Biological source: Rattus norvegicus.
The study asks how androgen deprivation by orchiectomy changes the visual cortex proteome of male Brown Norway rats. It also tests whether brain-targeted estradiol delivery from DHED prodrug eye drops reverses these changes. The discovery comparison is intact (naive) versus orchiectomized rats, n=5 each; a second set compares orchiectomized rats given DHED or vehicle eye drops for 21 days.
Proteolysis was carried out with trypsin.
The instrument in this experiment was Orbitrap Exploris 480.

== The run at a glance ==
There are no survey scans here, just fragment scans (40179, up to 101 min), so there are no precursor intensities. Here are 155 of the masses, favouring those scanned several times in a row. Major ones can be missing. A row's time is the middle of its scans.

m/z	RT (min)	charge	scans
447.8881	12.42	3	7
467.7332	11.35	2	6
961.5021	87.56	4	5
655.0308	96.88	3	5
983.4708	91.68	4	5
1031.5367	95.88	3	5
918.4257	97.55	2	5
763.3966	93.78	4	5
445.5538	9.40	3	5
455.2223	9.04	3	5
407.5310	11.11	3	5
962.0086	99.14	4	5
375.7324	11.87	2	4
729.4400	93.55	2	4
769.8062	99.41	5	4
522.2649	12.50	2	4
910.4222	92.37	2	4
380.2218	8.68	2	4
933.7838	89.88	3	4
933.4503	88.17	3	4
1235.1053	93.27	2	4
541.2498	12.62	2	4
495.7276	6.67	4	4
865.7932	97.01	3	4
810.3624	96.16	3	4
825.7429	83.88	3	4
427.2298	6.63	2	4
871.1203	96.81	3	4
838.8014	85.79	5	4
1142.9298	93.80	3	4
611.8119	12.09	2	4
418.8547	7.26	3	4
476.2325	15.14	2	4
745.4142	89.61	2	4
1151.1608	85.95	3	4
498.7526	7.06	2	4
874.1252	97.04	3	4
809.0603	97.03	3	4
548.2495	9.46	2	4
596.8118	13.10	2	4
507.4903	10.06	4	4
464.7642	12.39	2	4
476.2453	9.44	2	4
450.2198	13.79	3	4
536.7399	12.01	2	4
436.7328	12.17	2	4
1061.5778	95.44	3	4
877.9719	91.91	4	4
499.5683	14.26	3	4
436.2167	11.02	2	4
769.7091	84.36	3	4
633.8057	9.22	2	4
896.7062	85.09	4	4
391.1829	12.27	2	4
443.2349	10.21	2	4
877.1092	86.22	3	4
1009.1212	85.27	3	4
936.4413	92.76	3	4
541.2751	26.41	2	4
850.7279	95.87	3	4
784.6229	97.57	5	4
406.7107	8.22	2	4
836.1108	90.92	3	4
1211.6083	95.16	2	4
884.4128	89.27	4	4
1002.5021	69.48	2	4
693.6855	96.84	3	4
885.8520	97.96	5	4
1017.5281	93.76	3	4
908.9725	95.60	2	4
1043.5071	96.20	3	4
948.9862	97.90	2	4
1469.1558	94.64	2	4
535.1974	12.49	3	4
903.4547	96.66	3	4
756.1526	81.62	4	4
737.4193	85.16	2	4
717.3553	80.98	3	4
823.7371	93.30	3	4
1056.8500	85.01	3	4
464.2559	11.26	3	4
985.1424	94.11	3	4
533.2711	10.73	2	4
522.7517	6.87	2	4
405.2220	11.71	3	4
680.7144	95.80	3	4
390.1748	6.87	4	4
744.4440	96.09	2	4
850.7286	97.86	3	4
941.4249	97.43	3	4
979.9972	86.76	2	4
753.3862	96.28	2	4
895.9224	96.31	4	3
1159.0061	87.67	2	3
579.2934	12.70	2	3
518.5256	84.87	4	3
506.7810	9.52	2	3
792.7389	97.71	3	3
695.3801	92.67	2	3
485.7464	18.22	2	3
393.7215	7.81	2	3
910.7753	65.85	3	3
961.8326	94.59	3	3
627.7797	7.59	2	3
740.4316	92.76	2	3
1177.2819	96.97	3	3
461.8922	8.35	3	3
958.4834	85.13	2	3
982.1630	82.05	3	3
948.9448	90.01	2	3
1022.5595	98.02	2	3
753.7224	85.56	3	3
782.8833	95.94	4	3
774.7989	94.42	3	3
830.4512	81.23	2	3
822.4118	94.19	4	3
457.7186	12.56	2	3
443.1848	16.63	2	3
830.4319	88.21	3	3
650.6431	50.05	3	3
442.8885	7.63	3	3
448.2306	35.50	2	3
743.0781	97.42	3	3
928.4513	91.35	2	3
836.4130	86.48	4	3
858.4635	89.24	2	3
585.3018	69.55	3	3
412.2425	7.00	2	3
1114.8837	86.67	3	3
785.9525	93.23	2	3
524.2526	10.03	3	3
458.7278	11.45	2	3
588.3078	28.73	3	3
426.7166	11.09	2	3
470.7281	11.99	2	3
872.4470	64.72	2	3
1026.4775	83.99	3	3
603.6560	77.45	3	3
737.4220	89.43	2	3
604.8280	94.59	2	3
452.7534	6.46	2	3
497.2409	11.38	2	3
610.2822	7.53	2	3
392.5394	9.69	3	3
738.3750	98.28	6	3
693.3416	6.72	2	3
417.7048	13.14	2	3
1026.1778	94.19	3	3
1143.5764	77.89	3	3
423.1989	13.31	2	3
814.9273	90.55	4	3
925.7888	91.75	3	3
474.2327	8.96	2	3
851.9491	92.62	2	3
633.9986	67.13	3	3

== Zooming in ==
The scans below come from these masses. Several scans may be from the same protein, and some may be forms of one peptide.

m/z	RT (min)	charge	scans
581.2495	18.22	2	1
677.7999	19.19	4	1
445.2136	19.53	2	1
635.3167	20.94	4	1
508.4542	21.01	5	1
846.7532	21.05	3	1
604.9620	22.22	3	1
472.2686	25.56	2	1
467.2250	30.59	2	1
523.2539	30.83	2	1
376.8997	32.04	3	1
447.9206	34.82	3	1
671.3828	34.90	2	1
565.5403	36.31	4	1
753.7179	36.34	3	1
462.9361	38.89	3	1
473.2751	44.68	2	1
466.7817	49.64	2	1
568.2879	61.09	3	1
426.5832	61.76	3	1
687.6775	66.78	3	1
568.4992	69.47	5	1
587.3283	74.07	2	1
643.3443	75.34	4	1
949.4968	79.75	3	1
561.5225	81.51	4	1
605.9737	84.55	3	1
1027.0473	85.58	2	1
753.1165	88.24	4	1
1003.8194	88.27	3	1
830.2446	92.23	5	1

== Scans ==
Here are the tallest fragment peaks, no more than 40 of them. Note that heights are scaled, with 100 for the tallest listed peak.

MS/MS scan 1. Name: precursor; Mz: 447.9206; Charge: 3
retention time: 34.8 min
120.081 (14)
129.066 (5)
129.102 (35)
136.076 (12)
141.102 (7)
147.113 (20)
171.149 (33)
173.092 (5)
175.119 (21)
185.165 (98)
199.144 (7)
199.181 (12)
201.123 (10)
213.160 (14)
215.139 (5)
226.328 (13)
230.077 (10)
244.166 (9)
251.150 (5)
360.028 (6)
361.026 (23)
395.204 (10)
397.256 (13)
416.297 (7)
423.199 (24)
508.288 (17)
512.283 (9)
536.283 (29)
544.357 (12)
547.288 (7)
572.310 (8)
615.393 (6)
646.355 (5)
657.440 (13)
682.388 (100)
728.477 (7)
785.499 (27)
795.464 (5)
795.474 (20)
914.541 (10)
Peak identities: 171.149 a2 | 175.119 y1 | 199.144 b2 | 416.297 y3 | 544.357 y4 | 572.310 y10 2+ | 657.440 y5 | 728.477 y6 | 785.499 y7 | 914.541 y8
Proposed peptide: VVDNEGALQLKR (99%)
Likely interfering peptide: VIGIDHIK, charge 2, m/z 447.77; its peaks: 147.113 y1 | 213.160 b2 | 397.256 y3 | 512.283 y4 | 682.388 y6 | 795.474 y7

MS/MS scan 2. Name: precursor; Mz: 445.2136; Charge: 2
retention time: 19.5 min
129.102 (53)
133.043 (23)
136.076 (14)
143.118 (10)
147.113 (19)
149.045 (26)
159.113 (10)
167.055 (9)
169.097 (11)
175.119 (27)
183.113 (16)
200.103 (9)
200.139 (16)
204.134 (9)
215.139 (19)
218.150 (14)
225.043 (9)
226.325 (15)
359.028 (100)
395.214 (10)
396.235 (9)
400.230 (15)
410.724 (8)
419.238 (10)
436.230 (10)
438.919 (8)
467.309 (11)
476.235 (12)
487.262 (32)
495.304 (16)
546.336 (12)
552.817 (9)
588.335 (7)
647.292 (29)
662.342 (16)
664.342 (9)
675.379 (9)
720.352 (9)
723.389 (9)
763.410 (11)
Peak identities: 133.043 C(cam) immonium | 175.119 y1 | 215.139 a2 | 400.230 y4 | 487.262 y5 | 647.292 y6
Proposed peptide: ELC(+57.02)SGPAR (85%)

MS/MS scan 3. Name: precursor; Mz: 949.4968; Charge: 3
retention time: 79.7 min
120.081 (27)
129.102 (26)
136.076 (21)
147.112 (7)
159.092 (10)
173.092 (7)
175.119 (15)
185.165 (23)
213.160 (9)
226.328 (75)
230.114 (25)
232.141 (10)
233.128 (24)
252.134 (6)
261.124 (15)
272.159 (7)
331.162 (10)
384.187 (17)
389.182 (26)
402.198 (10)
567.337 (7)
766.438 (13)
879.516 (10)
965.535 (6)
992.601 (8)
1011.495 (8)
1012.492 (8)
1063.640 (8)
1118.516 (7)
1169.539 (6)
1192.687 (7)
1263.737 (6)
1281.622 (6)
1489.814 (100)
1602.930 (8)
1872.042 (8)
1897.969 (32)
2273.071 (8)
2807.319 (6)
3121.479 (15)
Peak identities: none made
Proposed peptide: no reliable match

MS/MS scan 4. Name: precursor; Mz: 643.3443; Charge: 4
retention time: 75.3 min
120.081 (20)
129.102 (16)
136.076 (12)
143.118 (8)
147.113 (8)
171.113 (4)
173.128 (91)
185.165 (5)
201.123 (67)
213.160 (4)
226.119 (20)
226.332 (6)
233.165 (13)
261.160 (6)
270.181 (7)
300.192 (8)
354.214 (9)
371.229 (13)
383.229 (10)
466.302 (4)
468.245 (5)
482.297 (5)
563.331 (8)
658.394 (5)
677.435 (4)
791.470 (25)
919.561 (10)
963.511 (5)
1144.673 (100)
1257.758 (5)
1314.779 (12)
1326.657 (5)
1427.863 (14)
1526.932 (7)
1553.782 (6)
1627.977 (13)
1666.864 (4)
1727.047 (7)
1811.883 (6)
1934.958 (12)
Peak identities: none made
Proposed peptide: no reliable match
Some peaks fit a peptide that may have been co-isolated: SLVTVLGIPQKPIITGYK, charge 3, m/z 643.06; its peaks: 147.113 y1 | 201.123 b2 | 300.192 b3 | 468.245 y4 | 791.470 y7 | 919.561 y8 | 1144.673 y10 | 1257.758 y11 | 1314.779 y12 | 1427.863 y13 | 1526.932 y14 | 1627.977 y15 | 1727.047 y16

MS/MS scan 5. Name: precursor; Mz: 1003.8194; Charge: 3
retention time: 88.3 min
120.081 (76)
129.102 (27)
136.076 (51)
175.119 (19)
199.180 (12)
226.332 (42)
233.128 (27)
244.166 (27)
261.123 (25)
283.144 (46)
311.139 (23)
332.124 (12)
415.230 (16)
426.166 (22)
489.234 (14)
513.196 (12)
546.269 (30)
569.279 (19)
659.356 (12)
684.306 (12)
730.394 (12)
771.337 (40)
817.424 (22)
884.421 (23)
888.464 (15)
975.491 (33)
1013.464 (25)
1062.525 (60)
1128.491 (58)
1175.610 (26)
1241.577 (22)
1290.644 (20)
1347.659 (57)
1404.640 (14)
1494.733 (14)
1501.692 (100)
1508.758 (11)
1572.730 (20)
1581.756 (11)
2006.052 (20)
Peak identities: 120.081 F immonium | 136.076 Y immonium | 175.119 y1 | 199.180 a2 | 233.128 int. PY-CO | 261.123 int. PY | 489.234 int. PYID | 569.279 y4 | 684.306 y5 | 771.337 y6 | 884.421 y7 | 1013.464 y8 | 1128.491 y9 | 1241.577 y10 | 1404.640 y11 | 1501.692 y12 | 1508.758 b13 | 1572.730 y13
Proposed peptide: LIKDNLFEESTFAPYIDELSDEQHR (99%)
Likely interfering peptide: YFDSFGDLSSASAIMGNPK, charge 2, m/z 1003.96; its peaks: 244.166 y2 | 311.139 b2 | 415.230 y4 | 426.166 b3 | 513.196 b4 | 546.269 y5 | 659.356 y6 | 730.394 y7 | 817.424 y8 | 888.464 y9 | 975.491 y10 | 1062.525 y11 | 1175.610 y12 | 1290.644 y13 | 1347.659 y14 | 1494.733 y15 | 1581.756 y16

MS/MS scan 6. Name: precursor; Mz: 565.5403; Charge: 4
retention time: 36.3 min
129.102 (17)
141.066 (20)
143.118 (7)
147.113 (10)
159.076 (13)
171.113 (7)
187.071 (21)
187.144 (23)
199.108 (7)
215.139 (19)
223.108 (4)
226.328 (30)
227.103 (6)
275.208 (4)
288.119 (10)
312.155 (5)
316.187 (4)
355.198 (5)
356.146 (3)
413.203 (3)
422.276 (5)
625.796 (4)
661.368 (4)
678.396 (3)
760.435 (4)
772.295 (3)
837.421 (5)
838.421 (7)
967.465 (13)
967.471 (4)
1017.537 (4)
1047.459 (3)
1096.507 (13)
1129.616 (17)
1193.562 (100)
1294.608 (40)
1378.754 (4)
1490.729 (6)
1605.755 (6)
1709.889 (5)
Peak identities: 129.102 y1-H2O | 143.118 a2 | 147.113 y1 | 171.113 b2 | 1047.459 b10-H2O | 1378.754 y13 | 1709.889 y16
Proposed peptide: GLSYETTESPRPVGQAADRPK (90%)
Likely interfering peptide: ADTLTPEEC(+57.02)QQFKK, charge 3, m/z 565.61; its peaks: 187.071 b2 | 275.208 y2 | 288.119 b3 | 422.276 y3 | 678.396 y5 | 838.421 y6 | 967.465 y7 | 1096.507 y8 | 1193.562 y9 | 1294.608 y10

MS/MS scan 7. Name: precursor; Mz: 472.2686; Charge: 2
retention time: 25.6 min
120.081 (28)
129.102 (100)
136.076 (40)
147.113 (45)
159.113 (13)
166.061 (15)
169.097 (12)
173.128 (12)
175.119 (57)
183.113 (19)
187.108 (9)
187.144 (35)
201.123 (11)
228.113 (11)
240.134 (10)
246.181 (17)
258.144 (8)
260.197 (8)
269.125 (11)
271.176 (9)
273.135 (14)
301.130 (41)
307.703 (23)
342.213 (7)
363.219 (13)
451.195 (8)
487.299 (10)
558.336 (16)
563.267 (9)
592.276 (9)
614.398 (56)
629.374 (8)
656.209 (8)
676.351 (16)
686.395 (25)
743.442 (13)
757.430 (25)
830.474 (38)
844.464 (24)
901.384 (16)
Peak identities: 159.113 a2 | 169.097 b2-H2O | 175.119 y1 | 187.108 b2 | 240.134 b3-H2O | 258.144 b3 | 487.299 y4 | 558.336 y5 | 629.374 y6 | 686.395 y7 | 757.430 y8 | 844.464 y9
Proposed peptide: VSAGAAVVNR (99%)

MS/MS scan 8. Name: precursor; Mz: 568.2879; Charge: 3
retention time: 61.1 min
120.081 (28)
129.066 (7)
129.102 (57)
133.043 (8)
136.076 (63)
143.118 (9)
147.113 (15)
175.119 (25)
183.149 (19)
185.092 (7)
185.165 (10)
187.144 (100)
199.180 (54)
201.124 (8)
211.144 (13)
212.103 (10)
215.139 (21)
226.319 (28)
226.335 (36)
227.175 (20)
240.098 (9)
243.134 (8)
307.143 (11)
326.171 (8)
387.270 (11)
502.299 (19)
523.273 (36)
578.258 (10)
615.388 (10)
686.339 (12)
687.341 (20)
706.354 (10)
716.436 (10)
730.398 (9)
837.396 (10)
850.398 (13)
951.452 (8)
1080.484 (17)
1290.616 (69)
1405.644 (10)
Peak identities: 129.102 y1-H2O | 133.043 C(cam) immonium | 147.113 y1 | 199.180 a2 | 227.175 b2 | 307.143 y2 | 326.171 int. DPL | 578.258 y5 | 706.354 y6 | 837.396 y7 | 1080.484 y9 | 1290.616 y11 | 1405.644 y12
Proposed peptide: ILADPLDQMKAEAC(+57.02)K (99%)

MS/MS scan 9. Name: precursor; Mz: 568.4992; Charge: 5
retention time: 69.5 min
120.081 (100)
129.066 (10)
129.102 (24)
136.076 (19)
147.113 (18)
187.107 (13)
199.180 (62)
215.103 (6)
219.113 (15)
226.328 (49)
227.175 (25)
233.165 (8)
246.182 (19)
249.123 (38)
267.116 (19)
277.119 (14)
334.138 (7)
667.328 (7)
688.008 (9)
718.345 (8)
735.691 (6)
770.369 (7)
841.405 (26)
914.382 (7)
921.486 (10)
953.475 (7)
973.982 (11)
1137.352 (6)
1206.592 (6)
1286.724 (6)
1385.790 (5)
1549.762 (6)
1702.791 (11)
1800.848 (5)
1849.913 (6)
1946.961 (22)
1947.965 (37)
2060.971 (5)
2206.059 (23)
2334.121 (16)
Peak identities: 129.102 y1-H2O | 136.076 Y immonium | 147.113 y1 | 718.345 b13-H2O 2+ | 914.382 b8 | 953.475 b18-NH3 2+ | 1286.724 y12 | 1385.790 y13
Proposed peptide: VMDHPGNYVEPTIVTGLVHDAPIVHK (60%)
Likely interfering peptide: LLFEGAGSNPGDKTLEDRFFEHEVK, charge 5, m/z 567.88; its peaks: 227.175 b2 | 246.182 y2 | 1206.592 y9 | 1549.762 y12 | 1849.913 y15 | 1946.961 y16

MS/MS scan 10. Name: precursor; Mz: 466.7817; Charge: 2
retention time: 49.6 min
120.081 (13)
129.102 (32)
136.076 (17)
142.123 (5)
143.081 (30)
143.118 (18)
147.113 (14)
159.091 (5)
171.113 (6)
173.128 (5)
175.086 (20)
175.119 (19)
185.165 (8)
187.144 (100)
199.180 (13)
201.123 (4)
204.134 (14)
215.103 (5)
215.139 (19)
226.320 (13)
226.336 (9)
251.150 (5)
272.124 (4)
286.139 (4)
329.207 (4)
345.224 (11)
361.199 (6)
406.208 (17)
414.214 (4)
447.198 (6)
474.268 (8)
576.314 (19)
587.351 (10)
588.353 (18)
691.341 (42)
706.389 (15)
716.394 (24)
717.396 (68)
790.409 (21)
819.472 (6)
Peak identities: 120.081 F immonium | 129.102 y1-H2O | 147.113 y1 | 199.180 a2 | 706.389 y6 | 819.472 y7
Proposed peptide: ILFNNAIK (90%)
Likely interfering peptide: TIEIEGLR, charge 2, m/z 465.77; its peaks: 175.119 y1 | 215.139 b2 | 345.224 y3 | 474.268 y4 | 587.351 y5 | 716.394 y6

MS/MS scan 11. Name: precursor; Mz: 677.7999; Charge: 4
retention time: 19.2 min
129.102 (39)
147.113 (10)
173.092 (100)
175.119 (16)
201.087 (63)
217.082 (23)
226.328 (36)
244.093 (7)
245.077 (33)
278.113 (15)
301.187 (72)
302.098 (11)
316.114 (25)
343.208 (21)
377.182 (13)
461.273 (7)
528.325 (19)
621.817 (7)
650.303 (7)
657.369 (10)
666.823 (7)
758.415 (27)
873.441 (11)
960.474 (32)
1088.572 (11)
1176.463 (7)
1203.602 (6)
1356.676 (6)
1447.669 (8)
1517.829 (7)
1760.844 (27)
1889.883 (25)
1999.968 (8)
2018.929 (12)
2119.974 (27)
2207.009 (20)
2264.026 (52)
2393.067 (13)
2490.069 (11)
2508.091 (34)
Peak identities: 173.092 a2 | 175.119 y1 | 201.087 b2 | 217.082 int. DT | 244.093 int. EGG | 245.077 int. ED | 302.098 int. DEG | 316.114 b3 | 343.208 y3 | 528.325 y5 | 657.369 y6 | 666.823 y12 2+ | 758.415 y7 | 873.441 y8 | 960.474 y9 | 1088.572 y10 | 1203.602 y11 | 1447.669 y13 | 1760.844 y17 | 1889.883 y18 | 2018.929 y19 | 2119.974 y20 | 2207.009 y21 | 2264.026 y22 | 2393.067 y23 | 2490.069 y24-H2O | 2508.091 y24
Proposed peptide: AEDEGSTEEGGKADEDKSDTEGKPAR (99%)

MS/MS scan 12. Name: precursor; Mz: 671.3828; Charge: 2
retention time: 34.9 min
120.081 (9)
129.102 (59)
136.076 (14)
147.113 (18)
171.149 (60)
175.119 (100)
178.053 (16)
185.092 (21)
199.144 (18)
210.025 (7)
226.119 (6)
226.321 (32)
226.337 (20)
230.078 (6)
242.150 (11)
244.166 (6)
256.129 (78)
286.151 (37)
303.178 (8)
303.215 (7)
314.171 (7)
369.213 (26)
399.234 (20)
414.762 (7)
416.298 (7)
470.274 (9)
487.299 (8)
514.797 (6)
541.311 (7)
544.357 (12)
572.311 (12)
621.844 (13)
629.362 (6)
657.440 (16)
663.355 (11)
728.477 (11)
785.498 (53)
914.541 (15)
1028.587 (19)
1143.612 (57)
Same neutral mass as scan 1, in a different charge state and at about the same time. Shared peaks include that scan's y1, y3, y4, y5, y6, y7, y8 and y10 2+.
Peak identities: 171.149 a2 | 175.119 y1 | 199.144 b2 | 230.078 int. DN | 242.150 int. LQ | 303.215 y2 | 314.171 b3 | 416.298 y3 | 514.797 y9 2+ | 544.357 y4 | 572.311 y10 2+ | 621.844 y11 2+ | 657.440 y5 | 728.477 y6 | 785.498 y7 | 914.541 y8 | 1028.587 y9 | 1143.612 y10
Proposed peptide: VVDNEGALQLKR (90%)

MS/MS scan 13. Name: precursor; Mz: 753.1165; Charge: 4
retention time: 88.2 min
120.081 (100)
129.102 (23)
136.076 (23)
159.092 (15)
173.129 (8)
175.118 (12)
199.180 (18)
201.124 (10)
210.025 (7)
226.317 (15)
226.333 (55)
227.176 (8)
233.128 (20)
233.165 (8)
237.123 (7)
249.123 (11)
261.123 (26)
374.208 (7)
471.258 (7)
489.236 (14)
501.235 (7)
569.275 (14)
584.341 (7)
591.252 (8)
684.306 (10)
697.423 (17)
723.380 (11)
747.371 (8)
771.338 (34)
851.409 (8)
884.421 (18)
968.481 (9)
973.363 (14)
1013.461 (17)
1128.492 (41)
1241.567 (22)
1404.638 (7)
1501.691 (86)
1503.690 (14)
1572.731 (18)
Same neutral mass as scan 5, at another charge and at about the same time. The peaks in common include scan 5's y6, y7, y8, y9, y10, y11, y12 and y13.
Peak identities: 120.081 F immonium | 136.076 Y immonium | 173.129 int. LS-CO | 175.118 y1 | 199.180 a2 | 201.124 int. LS | 227.176 b2 | 233.128 int. PY-CO | 249.123 int. TF | 261.123 int. PY | 374.208 int. PYI | 471.258 int. IKDN | 489.236 int. PYID | 501.235 y12 3+ | 569.275 y4 | 584.341 b5 | 684.306 y5 | 697.423 b6 | 771.338 y6 | 884.421 y7 | 1013.461 y8 | 1128.492 y9 | 1241.567 y10 | 1404.638 y11 | 1501.691 y12 | 1572.731 y13
Proposed peptide: LIKDNLFEESTFAPYIDELSDEQHR (99%)

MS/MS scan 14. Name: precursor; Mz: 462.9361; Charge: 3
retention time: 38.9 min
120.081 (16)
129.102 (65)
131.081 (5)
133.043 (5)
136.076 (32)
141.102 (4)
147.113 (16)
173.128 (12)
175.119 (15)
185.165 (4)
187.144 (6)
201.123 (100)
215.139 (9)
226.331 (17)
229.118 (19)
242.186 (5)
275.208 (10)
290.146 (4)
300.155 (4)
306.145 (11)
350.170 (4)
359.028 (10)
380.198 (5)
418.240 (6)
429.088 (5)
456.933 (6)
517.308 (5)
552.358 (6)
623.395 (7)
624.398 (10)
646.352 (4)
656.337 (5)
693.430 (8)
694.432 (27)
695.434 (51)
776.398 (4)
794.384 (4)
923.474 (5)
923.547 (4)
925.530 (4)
Peak identities: 129.102 y1-H2O | 147.113 y1 | 215.139 a2 | 456.933 p-H2O 3+ | 656.337 b5
Proposed peptide: ELREQLKELTK (60%)

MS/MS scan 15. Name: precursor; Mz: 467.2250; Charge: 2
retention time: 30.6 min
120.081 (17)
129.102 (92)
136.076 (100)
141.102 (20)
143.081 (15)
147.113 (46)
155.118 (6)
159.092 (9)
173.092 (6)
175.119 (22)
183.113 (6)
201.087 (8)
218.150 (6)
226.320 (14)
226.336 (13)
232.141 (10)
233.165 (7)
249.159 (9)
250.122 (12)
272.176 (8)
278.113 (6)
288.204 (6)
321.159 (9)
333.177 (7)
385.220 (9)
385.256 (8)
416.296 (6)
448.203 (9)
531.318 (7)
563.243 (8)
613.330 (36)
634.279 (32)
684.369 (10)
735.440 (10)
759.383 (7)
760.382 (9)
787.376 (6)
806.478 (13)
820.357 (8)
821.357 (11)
Peak identities: 159.092 W immonium | 175.119 y1 | 232.141 y2 | 272.176 a2 | 563.243 y5 | 634.279 y6 | 820.357 y7
Proposed peptide: IWASEDGR (98%)

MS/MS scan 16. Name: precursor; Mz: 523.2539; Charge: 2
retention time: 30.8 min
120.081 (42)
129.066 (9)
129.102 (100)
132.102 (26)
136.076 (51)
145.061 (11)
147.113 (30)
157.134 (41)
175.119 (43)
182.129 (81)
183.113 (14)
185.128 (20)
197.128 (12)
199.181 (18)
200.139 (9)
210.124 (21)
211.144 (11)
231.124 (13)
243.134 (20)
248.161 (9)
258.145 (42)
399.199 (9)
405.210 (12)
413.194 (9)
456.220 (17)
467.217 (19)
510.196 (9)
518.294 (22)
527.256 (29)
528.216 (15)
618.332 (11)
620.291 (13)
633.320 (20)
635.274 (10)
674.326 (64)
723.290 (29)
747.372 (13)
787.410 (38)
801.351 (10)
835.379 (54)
Peak identities: 120.081 F immonium | 132.102 y1 | 243.134 y2-H2O | 258.145 b2
Proposed peptide: EKHFQDEL (85%)

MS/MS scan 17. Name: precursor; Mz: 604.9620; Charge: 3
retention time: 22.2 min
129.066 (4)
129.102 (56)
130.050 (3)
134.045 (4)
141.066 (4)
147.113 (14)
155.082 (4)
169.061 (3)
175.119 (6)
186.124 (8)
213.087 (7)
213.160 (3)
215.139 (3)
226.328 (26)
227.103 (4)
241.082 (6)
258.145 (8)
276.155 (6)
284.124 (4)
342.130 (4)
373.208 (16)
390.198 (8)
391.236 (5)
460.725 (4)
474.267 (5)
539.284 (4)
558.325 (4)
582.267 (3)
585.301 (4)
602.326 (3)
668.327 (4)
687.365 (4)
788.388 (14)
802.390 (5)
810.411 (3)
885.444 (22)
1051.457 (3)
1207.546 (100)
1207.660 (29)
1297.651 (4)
Peak identities: 129.102 y1-H2O | 147.113 y1 | 169.061 b2-NH3 | 258.145 y2-NH3 | 474.267 y4 | 539.284 b5-NH3 | 585.301 y5-NH3 | 602.326 y5 | 668.327 b6-NH3 | 788.388 y7 | 885.444 y8
Proposed peptide: QGKLEEEGGPGEQAQQK (90%)

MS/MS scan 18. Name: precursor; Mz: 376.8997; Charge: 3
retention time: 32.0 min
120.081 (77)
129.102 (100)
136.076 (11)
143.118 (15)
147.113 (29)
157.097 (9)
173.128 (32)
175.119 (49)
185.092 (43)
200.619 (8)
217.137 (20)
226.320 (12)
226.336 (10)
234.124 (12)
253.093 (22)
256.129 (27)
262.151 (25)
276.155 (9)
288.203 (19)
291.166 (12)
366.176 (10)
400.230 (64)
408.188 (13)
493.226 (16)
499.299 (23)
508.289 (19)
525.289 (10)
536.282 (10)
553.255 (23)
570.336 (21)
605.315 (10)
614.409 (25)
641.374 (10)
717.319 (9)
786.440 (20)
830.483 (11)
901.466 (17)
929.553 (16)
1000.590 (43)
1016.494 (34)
Peak identities: 175.119 y1 | 614.409 y5 | 830.483 y7 | 929.553 y8 | 1000.590 y9
Proposed peptide: KAVTDLLGRR (99%)

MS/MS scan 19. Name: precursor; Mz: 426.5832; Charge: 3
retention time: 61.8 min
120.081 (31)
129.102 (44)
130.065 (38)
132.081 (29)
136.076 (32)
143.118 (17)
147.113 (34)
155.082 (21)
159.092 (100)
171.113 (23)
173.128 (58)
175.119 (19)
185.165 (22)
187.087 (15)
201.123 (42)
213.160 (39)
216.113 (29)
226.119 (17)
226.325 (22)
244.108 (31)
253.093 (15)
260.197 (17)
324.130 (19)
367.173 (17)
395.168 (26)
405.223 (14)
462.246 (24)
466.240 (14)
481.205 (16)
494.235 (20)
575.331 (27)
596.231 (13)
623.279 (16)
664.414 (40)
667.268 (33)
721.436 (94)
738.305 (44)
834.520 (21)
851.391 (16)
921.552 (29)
Peak identities: 129.102 y1-H2O | 143.118 a2 | 147.113 y1 | 159.092 W immonium | 171.113 b2 | 260.197 y2 | 405.223 int. PGHL | 664.414 y6 | 721.436 y7 | 834.520 y8 | 921.552 y9
Proposed peptide: LGWSIGPGHLIK (99%)

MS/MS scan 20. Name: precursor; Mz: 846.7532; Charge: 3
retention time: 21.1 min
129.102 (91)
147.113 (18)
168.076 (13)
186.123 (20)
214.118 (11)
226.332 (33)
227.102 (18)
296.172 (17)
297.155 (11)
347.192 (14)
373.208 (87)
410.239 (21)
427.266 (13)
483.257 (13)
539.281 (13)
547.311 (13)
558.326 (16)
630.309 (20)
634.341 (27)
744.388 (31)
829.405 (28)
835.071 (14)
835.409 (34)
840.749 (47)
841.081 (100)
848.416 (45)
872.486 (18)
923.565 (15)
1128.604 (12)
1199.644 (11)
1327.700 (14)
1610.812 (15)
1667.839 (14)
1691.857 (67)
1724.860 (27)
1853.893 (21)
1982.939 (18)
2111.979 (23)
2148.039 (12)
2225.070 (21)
Compared with scan 17, the neutral mass is about 725.37 Da heavier. The peaks in common include scan 17's y1. Shifted by that mass: scan 17's y4 to 1199.644 (y11 here), y5 to 1327.700 (y12 here), y8 to 1610.812 (y15 here).
Peak identities: 129.102 y1-H2O | 147.113 y1 | 168.076 b2-H2O | 186.123 int. GK | 227.102 int. PE | 296.172 b3-H2O | 297.155 b3-NH3 | 373.208 y3 | 410.239 b4-NH3 | 427.266 b4 | 539.281 b5-NH3 | 558.326 y5 | 744.388 y7 | 840.749 p-H2O 3+ | 841.081 p-NH3 3+ | 872.486 y8 | 1128.604 y10 | 1199.644 y11 | 1327.700 y12 | 1610.812 y15 | 1667.839 y16 | 1724.860 y17 | 1853.893 y18 | 1982.939 y19 | 2111.979 y20 | 2148.039 b21-H2O | 2225.070 y21
Proposed peptide: QGKLEEEGGPGEQAQQKGEGKPEK (99%)

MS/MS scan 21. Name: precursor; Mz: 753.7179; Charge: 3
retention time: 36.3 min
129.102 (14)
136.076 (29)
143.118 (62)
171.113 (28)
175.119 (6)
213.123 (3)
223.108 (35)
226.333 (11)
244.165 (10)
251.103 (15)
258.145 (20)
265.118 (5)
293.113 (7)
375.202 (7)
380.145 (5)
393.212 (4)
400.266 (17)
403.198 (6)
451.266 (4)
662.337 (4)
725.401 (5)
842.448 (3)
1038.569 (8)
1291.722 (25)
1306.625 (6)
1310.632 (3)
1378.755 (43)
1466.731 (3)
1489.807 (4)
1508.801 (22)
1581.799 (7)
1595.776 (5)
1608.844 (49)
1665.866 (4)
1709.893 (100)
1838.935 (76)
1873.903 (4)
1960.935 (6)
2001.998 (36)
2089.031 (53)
Same neutral mass as scan 6, at another charge and at about the same time. The peaks in common include scan 6's b2, y13 and y16.
Peak identities: 129.102 y1-H2O | 136.076 Y immonium | 143.118 a2 | 171.113 b2 | 223.108 int. SY-CO | 244.165 y2 | 251.103 int. SY | 258.145 b3 | 265.118 int. YE-CO | 293.113 int. YE | 380.145 int. SYE | 393.212 y7 2+ | 400.266 y3 | 403.198 b4-H2O | 842.448 y8 | 1038.569 y10 | 1291.722 y12 | 1378.755 y13 | 1608.844 y15 | 1709.893 y16 | 1838.935 y17 | 2001.998 y18 | 2089.031 y19
Proposed peptide: GLSYETTESPRPVGQAADRPK (99%)

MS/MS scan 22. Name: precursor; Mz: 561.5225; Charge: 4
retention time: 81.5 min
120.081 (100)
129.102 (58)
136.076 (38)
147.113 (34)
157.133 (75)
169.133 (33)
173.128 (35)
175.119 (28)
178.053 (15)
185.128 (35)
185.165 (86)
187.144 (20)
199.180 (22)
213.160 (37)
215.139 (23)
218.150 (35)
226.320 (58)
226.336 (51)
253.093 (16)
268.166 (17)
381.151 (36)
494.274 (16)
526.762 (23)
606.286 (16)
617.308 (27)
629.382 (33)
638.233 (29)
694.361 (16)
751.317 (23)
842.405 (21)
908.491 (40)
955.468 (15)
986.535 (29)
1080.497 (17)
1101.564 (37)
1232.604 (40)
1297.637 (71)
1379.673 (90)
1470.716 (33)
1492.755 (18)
Peak identities: 120.081 F immonium | 175.119 y1 | 253.093 b2 | 381.151 b3 | 629.382 y6 | 638.233 b5 | 751.317 b6 | 986.535 y9 | 1101.564 y10 | 1232.604 y11 | 1379.673 y12 | 1492.755 y13
Proposed peptide: DHQPC(+57.02)IIFMDEIDAIGGRR (99%)

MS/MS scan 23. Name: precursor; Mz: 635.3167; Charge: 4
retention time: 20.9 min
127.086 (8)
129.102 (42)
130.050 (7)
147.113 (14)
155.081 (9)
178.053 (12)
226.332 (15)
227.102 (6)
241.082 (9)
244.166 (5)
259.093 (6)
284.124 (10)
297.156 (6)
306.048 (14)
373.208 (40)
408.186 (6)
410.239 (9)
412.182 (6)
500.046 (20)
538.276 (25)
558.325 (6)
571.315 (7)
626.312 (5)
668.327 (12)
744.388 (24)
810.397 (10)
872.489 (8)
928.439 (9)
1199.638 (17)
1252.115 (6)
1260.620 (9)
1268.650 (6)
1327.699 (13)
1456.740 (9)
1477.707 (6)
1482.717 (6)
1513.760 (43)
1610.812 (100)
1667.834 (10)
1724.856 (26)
The same neutral mass as scan 20, at another charge and at about the same time. Recurring here: that scan's y5, y7, y8, y11, y12, y15, y16 and y17.
Peak identities: 127.086 int. GP-CO | 129.102 y1-H2O | 147.113 y1 | 155.081 int. GP | 227.102 int. PE | 241.082 int. EE-H2O | 259.093 int. EE | 284.124 int. PGE | 297.156 b3-NH3 | 373.208 y3 | 410.239 b4-NH3 | 412.182 int. PGEQ | 558.325 y5 | 668.327 b6-NH3 | 744.388 y7 | 872.489 y8 | 928.439 b9 | 1199.638 y11 | 1327.699 y12 | 1456.740 y13 | 1513.760 y14 | 1610.812 y15 | 1667.834 y16 | 1724.856 y17
Proposed peptide: QGKLEEEGGPGEQAQQKGEGKPEK (99%)

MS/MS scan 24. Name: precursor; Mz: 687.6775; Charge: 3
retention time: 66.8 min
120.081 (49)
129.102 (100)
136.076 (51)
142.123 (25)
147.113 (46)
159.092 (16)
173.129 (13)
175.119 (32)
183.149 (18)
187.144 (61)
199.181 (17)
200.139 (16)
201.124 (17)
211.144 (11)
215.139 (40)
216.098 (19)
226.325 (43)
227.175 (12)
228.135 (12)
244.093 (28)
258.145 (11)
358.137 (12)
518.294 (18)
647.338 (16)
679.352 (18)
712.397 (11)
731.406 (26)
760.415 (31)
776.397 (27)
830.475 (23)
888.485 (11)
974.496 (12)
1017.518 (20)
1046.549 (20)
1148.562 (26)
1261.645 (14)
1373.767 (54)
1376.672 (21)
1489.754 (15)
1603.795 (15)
Peak identities: 129.102 y1-H2O | 147.113 y1 | 187.144 a2 | 215.139 b2 | 358.137 int. NEN | 518.294 y4 | 647.338 y5 | 760.415 y6 | 888.485 y7 | 1017.518 y8 | 1148.562 y9 | 1261.645 y10 | 1376.672 y11 | 1489.754 y12 | 1603.795 y13
Proposed peptide: LTNENLDLMEQLEKQDK (99%)

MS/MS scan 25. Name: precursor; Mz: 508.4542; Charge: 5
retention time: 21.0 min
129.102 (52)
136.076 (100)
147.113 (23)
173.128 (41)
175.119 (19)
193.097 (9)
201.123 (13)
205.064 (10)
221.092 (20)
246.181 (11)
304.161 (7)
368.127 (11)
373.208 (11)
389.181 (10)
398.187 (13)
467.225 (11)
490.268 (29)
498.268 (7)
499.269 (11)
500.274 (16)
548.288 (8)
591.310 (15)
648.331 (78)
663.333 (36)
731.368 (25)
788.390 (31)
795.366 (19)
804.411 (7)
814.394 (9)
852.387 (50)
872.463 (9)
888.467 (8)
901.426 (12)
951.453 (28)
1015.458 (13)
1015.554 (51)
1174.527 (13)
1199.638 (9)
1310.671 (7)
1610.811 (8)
The same neutral mass as scan 23, in a different charge state and at about the same time. Shared peaks include that scan's y1, y3, y11 and y15.
Peak identities: 129.102 y1-H2O | 147.113 y1 | 373.208 y3 | 814.394 b7 | 1199.638 y11 | 1310.671 y12-NH3 | 1610.811 y15
Proposed peptide: QGKLEEEGGPGEQAQQKGEGKPEK (60%)
Likely interfering peptide: YGM(+15.99)GTSVER, charge 2, m/z 508.23; its peaks: 175.119 y1 | 221.092 b2 | 304.161 y2 | 368.127 b3 | 591.310 y5 | 648.331 y6 | 795.366 y7 | 852.387 y8

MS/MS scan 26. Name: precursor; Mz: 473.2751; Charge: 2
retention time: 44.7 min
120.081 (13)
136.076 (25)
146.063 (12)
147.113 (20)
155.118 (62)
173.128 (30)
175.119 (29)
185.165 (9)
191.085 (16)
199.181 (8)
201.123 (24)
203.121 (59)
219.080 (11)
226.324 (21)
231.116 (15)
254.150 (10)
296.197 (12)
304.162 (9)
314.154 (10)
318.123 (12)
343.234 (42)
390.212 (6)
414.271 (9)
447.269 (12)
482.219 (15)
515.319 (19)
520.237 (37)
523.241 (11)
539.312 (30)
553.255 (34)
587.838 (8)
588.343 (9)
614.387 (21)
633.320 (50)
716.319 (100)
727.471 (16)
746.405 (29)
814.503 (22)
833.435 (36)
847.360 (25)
Peak identities: 147.113 y1 | 191.085 a2 | 219.080 b2 | 314.154 b3-H2O | 343.234 y3 | 414.271 y4 | 515.319 y5 | 614.387 y6 | 727.471 y7 | 814.503 y8
Proposed peptide: MSLVTAPVK (99%)
Likely interfering peptide: VMYAFC(+57.02)R, charge 2, m/z 473.72; its peaks: 175.119 y1 | 231.116 b2 | 482.219 y3 | 553.255 y4 | 716.319 y5 | 847.360 y6

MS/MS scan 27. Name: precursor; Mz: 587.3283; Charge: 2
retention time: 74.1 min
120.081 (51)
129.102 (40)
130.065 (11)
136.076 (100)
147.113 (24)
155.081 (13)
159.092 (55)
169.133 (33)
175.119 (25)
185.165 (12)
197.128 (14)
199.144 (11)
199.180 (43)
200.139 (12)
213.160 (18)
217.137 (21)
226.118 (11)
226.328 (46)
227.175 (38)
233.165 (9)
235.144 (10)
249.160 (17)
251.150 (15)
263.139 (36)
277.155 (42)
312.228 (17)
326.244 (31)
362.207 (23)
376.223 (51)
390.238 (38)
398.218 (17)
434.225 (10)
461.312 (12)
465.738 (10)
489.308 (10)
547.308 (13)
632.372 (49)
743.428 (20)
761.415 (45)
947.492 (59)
Peak identities: 129.102 y1-H2O | 147.113 y1 | 199.180 a2 | 227.175 b2 | 362.207 y3 | 465.738 y8-NH3 2+ | 947.492 y8
Proposed peptide: LLESQLQSQK (25%)
Likely interfering peptide: IHFPLATYAPVISAEK, charge 3, m/z 586.33; its peaks: 251.150 b2 | 398.218 b3 | 434.225 y4 | 547.308 y5 | 743.428 y7

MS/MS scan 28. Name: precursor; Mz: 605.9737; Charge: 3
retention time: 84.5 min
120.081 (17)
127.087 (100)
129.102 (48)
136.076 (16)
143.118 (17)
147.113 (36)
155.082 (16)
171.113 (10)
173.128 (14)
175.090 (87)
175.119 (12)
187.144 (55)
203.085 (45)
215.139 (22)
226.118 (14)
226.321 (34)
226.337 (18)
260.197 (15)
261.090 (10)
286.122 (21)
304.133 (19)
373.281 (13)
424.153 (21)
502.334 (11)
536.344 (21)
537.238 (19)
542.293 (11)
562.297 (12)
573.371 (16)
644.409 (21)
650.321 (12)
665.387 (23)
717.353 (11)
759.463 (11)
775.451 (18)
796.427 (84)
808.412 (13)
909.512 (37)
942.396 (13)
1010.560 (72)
Peak identities: 175.119 y1 | 502.334 y4 | 573.371 y5 | 644.409 y6 | 775.451 y7 | 942.396 b8
Proposed peptide: LDSHSC(+57.02)LEVMAATLLR (90%)
Likely interfering peptide: AMTLMEYLIK, charge 2, m/z 606.82; its peaks: 147.113 y1 | 203.085 b2 | 260.197 y2 | 304.133 b3 | 373.281 y3 | 536.344 y4 | 665.387 y5 | 796.427 y6 | 909.512 y7 | 1010.560 y8

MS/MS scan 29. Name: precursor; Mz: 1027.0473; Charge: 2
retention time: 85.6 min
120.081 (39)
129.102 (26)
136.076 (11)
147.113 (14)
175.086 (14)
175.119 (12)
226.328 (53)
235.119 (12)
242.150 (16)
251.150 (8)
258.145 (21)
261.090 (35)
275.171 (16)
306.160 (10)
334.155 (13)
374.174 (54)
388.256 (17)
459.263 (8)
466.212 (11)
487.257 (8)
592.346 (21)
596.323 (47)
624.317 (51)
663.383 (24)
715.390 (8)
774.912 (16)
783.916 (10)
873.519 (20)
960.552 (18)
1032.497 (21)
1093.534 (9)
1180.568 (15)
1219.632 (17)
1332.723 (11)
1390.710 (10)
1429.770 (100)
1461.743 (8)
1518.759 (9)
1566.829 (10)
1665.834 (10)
Peak identities: 120.081 F immonium | 129.102 y1-H2O | 147.113 y1 | 235.119 int. HP | 242.150 int. LQ | 251.150 int. LH | 258.145 y2-NH3 | 261.090 b2 | 275.171 y2 | 374.174 b3 | 388.256 y3 | 459.263 a4 | 487.257 b4 | 592.346 y5 | 596.323 a5 | 624.317 b5 | 663.383 y6 | 715.390 y14 2+ | 774.912 y15-H2O 2+ | 783.916 y15 2+ | 873.519 y8 | 960.552 y9 | 1093.534 b10 | 1180.568 b11 | 1219.632 y12 | 1332.723 y13 | 1390.710 b13 | 1429.770 y14 | 1461.743 b14 | 1518.759 b15 | 1566.829 y15 | 1665.834 b16
Proposed peptide: MELLHPLGSDSPIAGFLQK (99%)

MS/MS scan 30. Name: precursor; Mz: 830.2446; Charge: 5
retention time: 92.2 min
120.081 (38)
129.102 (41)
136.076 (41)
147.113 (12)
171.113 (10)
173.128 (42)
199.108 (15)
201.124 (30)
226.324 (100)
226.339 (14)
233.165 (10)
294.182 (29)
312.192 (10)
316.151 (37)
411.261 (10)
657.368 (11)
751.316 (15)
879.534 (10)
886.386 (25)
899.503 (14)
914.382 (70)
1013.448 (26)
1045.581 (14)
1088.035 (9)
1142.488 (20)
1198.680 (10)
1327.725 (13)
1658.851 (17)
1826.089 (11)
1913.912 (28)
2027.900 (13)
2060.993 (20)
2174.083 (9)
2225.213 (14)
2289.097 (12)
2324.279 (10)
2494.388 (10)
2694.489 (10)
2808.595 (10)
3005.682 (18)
Peak identities: 120.081 F immonium | 129.102 y1-H2O | 136.076 Y immonium | 147.113 y1 | 171.113 int. GL | 173.128 int. VT-CO | 199.108 int. PT | 201.124 int. VT | 294.182 y2 | 312.192 int. PTI | 411.261 int. PTIV | 751.316 b7 | 879.534 y7 | 886.386 a8 | 914.382 b8 | 1013.448 b9 | 1045.581 y28 3+ | 1088.035 b20 2+ | 1142.488 b10 | 1198.680 y10 | 1327.725 y11 | 2225.213 y19 | 2324.279 y20 | 2494.388 y22 | 2694.489 y24 | 3005.682 y27
Proposed peptide: VMDHPGNYVEPTIVTGLVHDAPIVHKETFAPILYVFK (90%)

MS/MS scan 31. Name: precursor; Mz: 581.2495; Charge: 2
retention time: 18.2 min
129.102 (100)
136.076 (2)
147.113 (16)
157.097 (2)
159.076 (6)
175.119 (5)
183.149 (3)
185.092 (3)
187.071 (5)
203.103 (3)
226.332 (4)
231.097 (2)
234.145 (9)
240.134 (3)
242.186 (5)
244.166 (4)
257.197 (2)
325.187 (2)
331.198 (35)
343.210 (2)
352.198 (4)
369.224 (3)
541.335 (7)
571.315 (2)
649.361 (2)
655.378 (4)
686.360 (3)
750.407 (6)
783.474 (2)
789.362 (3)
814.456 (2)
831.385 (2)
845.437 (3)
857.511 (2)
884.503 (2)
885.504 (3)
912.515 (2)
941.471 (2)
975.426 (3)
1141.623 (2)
Peak identities: 129.102 y1-H2O | 147.113 y1 | 159.076 a2 | 187.071 b2 | 244.166 y2 | 789.362 y7 | 975.426 y9
Proposed peptide: GEGEDEEATPK (90%)

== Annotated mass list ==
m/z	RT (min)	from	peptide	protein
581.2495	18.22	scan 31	GEGEDEEATPK	a variant or close relative of Rtn1
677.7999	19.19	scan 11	AEDEGSTEEGGKADEDKSDTEGKPAR	Tceal5
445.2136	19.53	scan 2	ELC(+57.02)SGPAR	a variant or close relative of Rtn1
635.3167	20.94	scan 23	QGKLEEEGGPGEQAQQKGEGKPEK	Tceal5
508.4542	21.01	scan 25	QGKLEEEGGPGEQAQQKGEGKPEK (uncertain)	Tceal5, if the peptide is right
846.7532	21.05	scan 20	QGKLEEEGGPGEQAQQKGEGKPEK	Tceal5
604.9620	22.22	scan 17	QGKLEEEGGPGEQAQQK	Tceal5
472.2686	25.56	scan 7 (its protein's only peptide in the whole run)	VSAGAAVVNR	Psmb9 (rests on one peptide)
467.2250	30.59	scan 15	IWASEDGR	Wdr13
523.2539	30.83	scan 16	EKHFQDEL	Txndc12
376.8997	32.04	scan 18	KAVTDLLGRR	Wasl
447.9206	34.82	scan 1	VVDNEGALQLKR	Wdr13
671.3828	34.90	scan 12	VVDNEGALQLKR	Wdr13
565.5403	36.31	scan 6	GLSYETTESPRPVGQAADRPK	Rtn1
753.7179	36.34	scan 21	GLSYETTESPRPVGQAADRPK	Rtn1
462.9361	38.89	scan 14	ELREQLKELTK (uncertain)	Psmc6, if the peptide is right
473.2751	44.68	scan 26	MSLVTAPVK	Rtn1
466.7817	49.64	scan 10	ILFNNAIK	Asns
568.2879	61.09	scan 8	ILADPLDQMKAEAC(+57.02)K	Rtn1
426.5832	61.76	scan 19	LGWSIGPGHLIK	Kyat3
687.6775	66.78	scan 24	LTNENLDLMEQLEKQDK	Myo5a
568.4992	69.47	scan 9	VMDHPGNYVEPTIVTGLVHDAPIVHK (uncertain)	Aldh7a1, if the peptide is right
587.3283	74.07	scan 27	LLESQLQSQK (only a guess)	Myo5a, if the peptide is right
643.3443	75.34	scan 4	unlabelled	-
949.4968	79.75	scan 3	unlabelled	-
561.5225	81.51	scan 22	DHQPC(+57.02)IIFMDEIDAIGGRR	Psmc6
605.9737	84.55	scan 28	LDSHSC(+57.02)LEVMAATLLR	Rnpep
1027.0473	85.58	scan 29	MELLHPLGSDSPIAGFLQK	Mcee
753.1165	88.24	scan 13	LIKDNLFEESTFAPYIDELSDEQHR	Rtn1
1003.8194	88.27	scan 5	LIKDNLFEESTFAPYIDELSDEQHR	Rtn1
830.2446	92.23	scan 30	VMDHPGNYVEPTIVTGLVHDAPIVHKETFAPILYVFK	Aldh7a1

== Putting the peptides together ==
- Scans 1, 12 and 15: 2 peptides of WD repeat domain 13 (Wdr13, G3V6Q3). These scans cover residues 243-250 and 386-397 of its 485 residues.
- Scans 2, 5, 6, 8, 13, 21, 26 and 31: 6 peptides of Reticulon-1 (Rtn1, Q64548) or of its close relatives.
- Scans 11, 17, 20 and 23: 3 peptides of Transcription elongation factor A like 5 (Tceal5, M0RDJ7). These scans cover residues 53-102 of its 235 residues. Scan 25 may belong here too.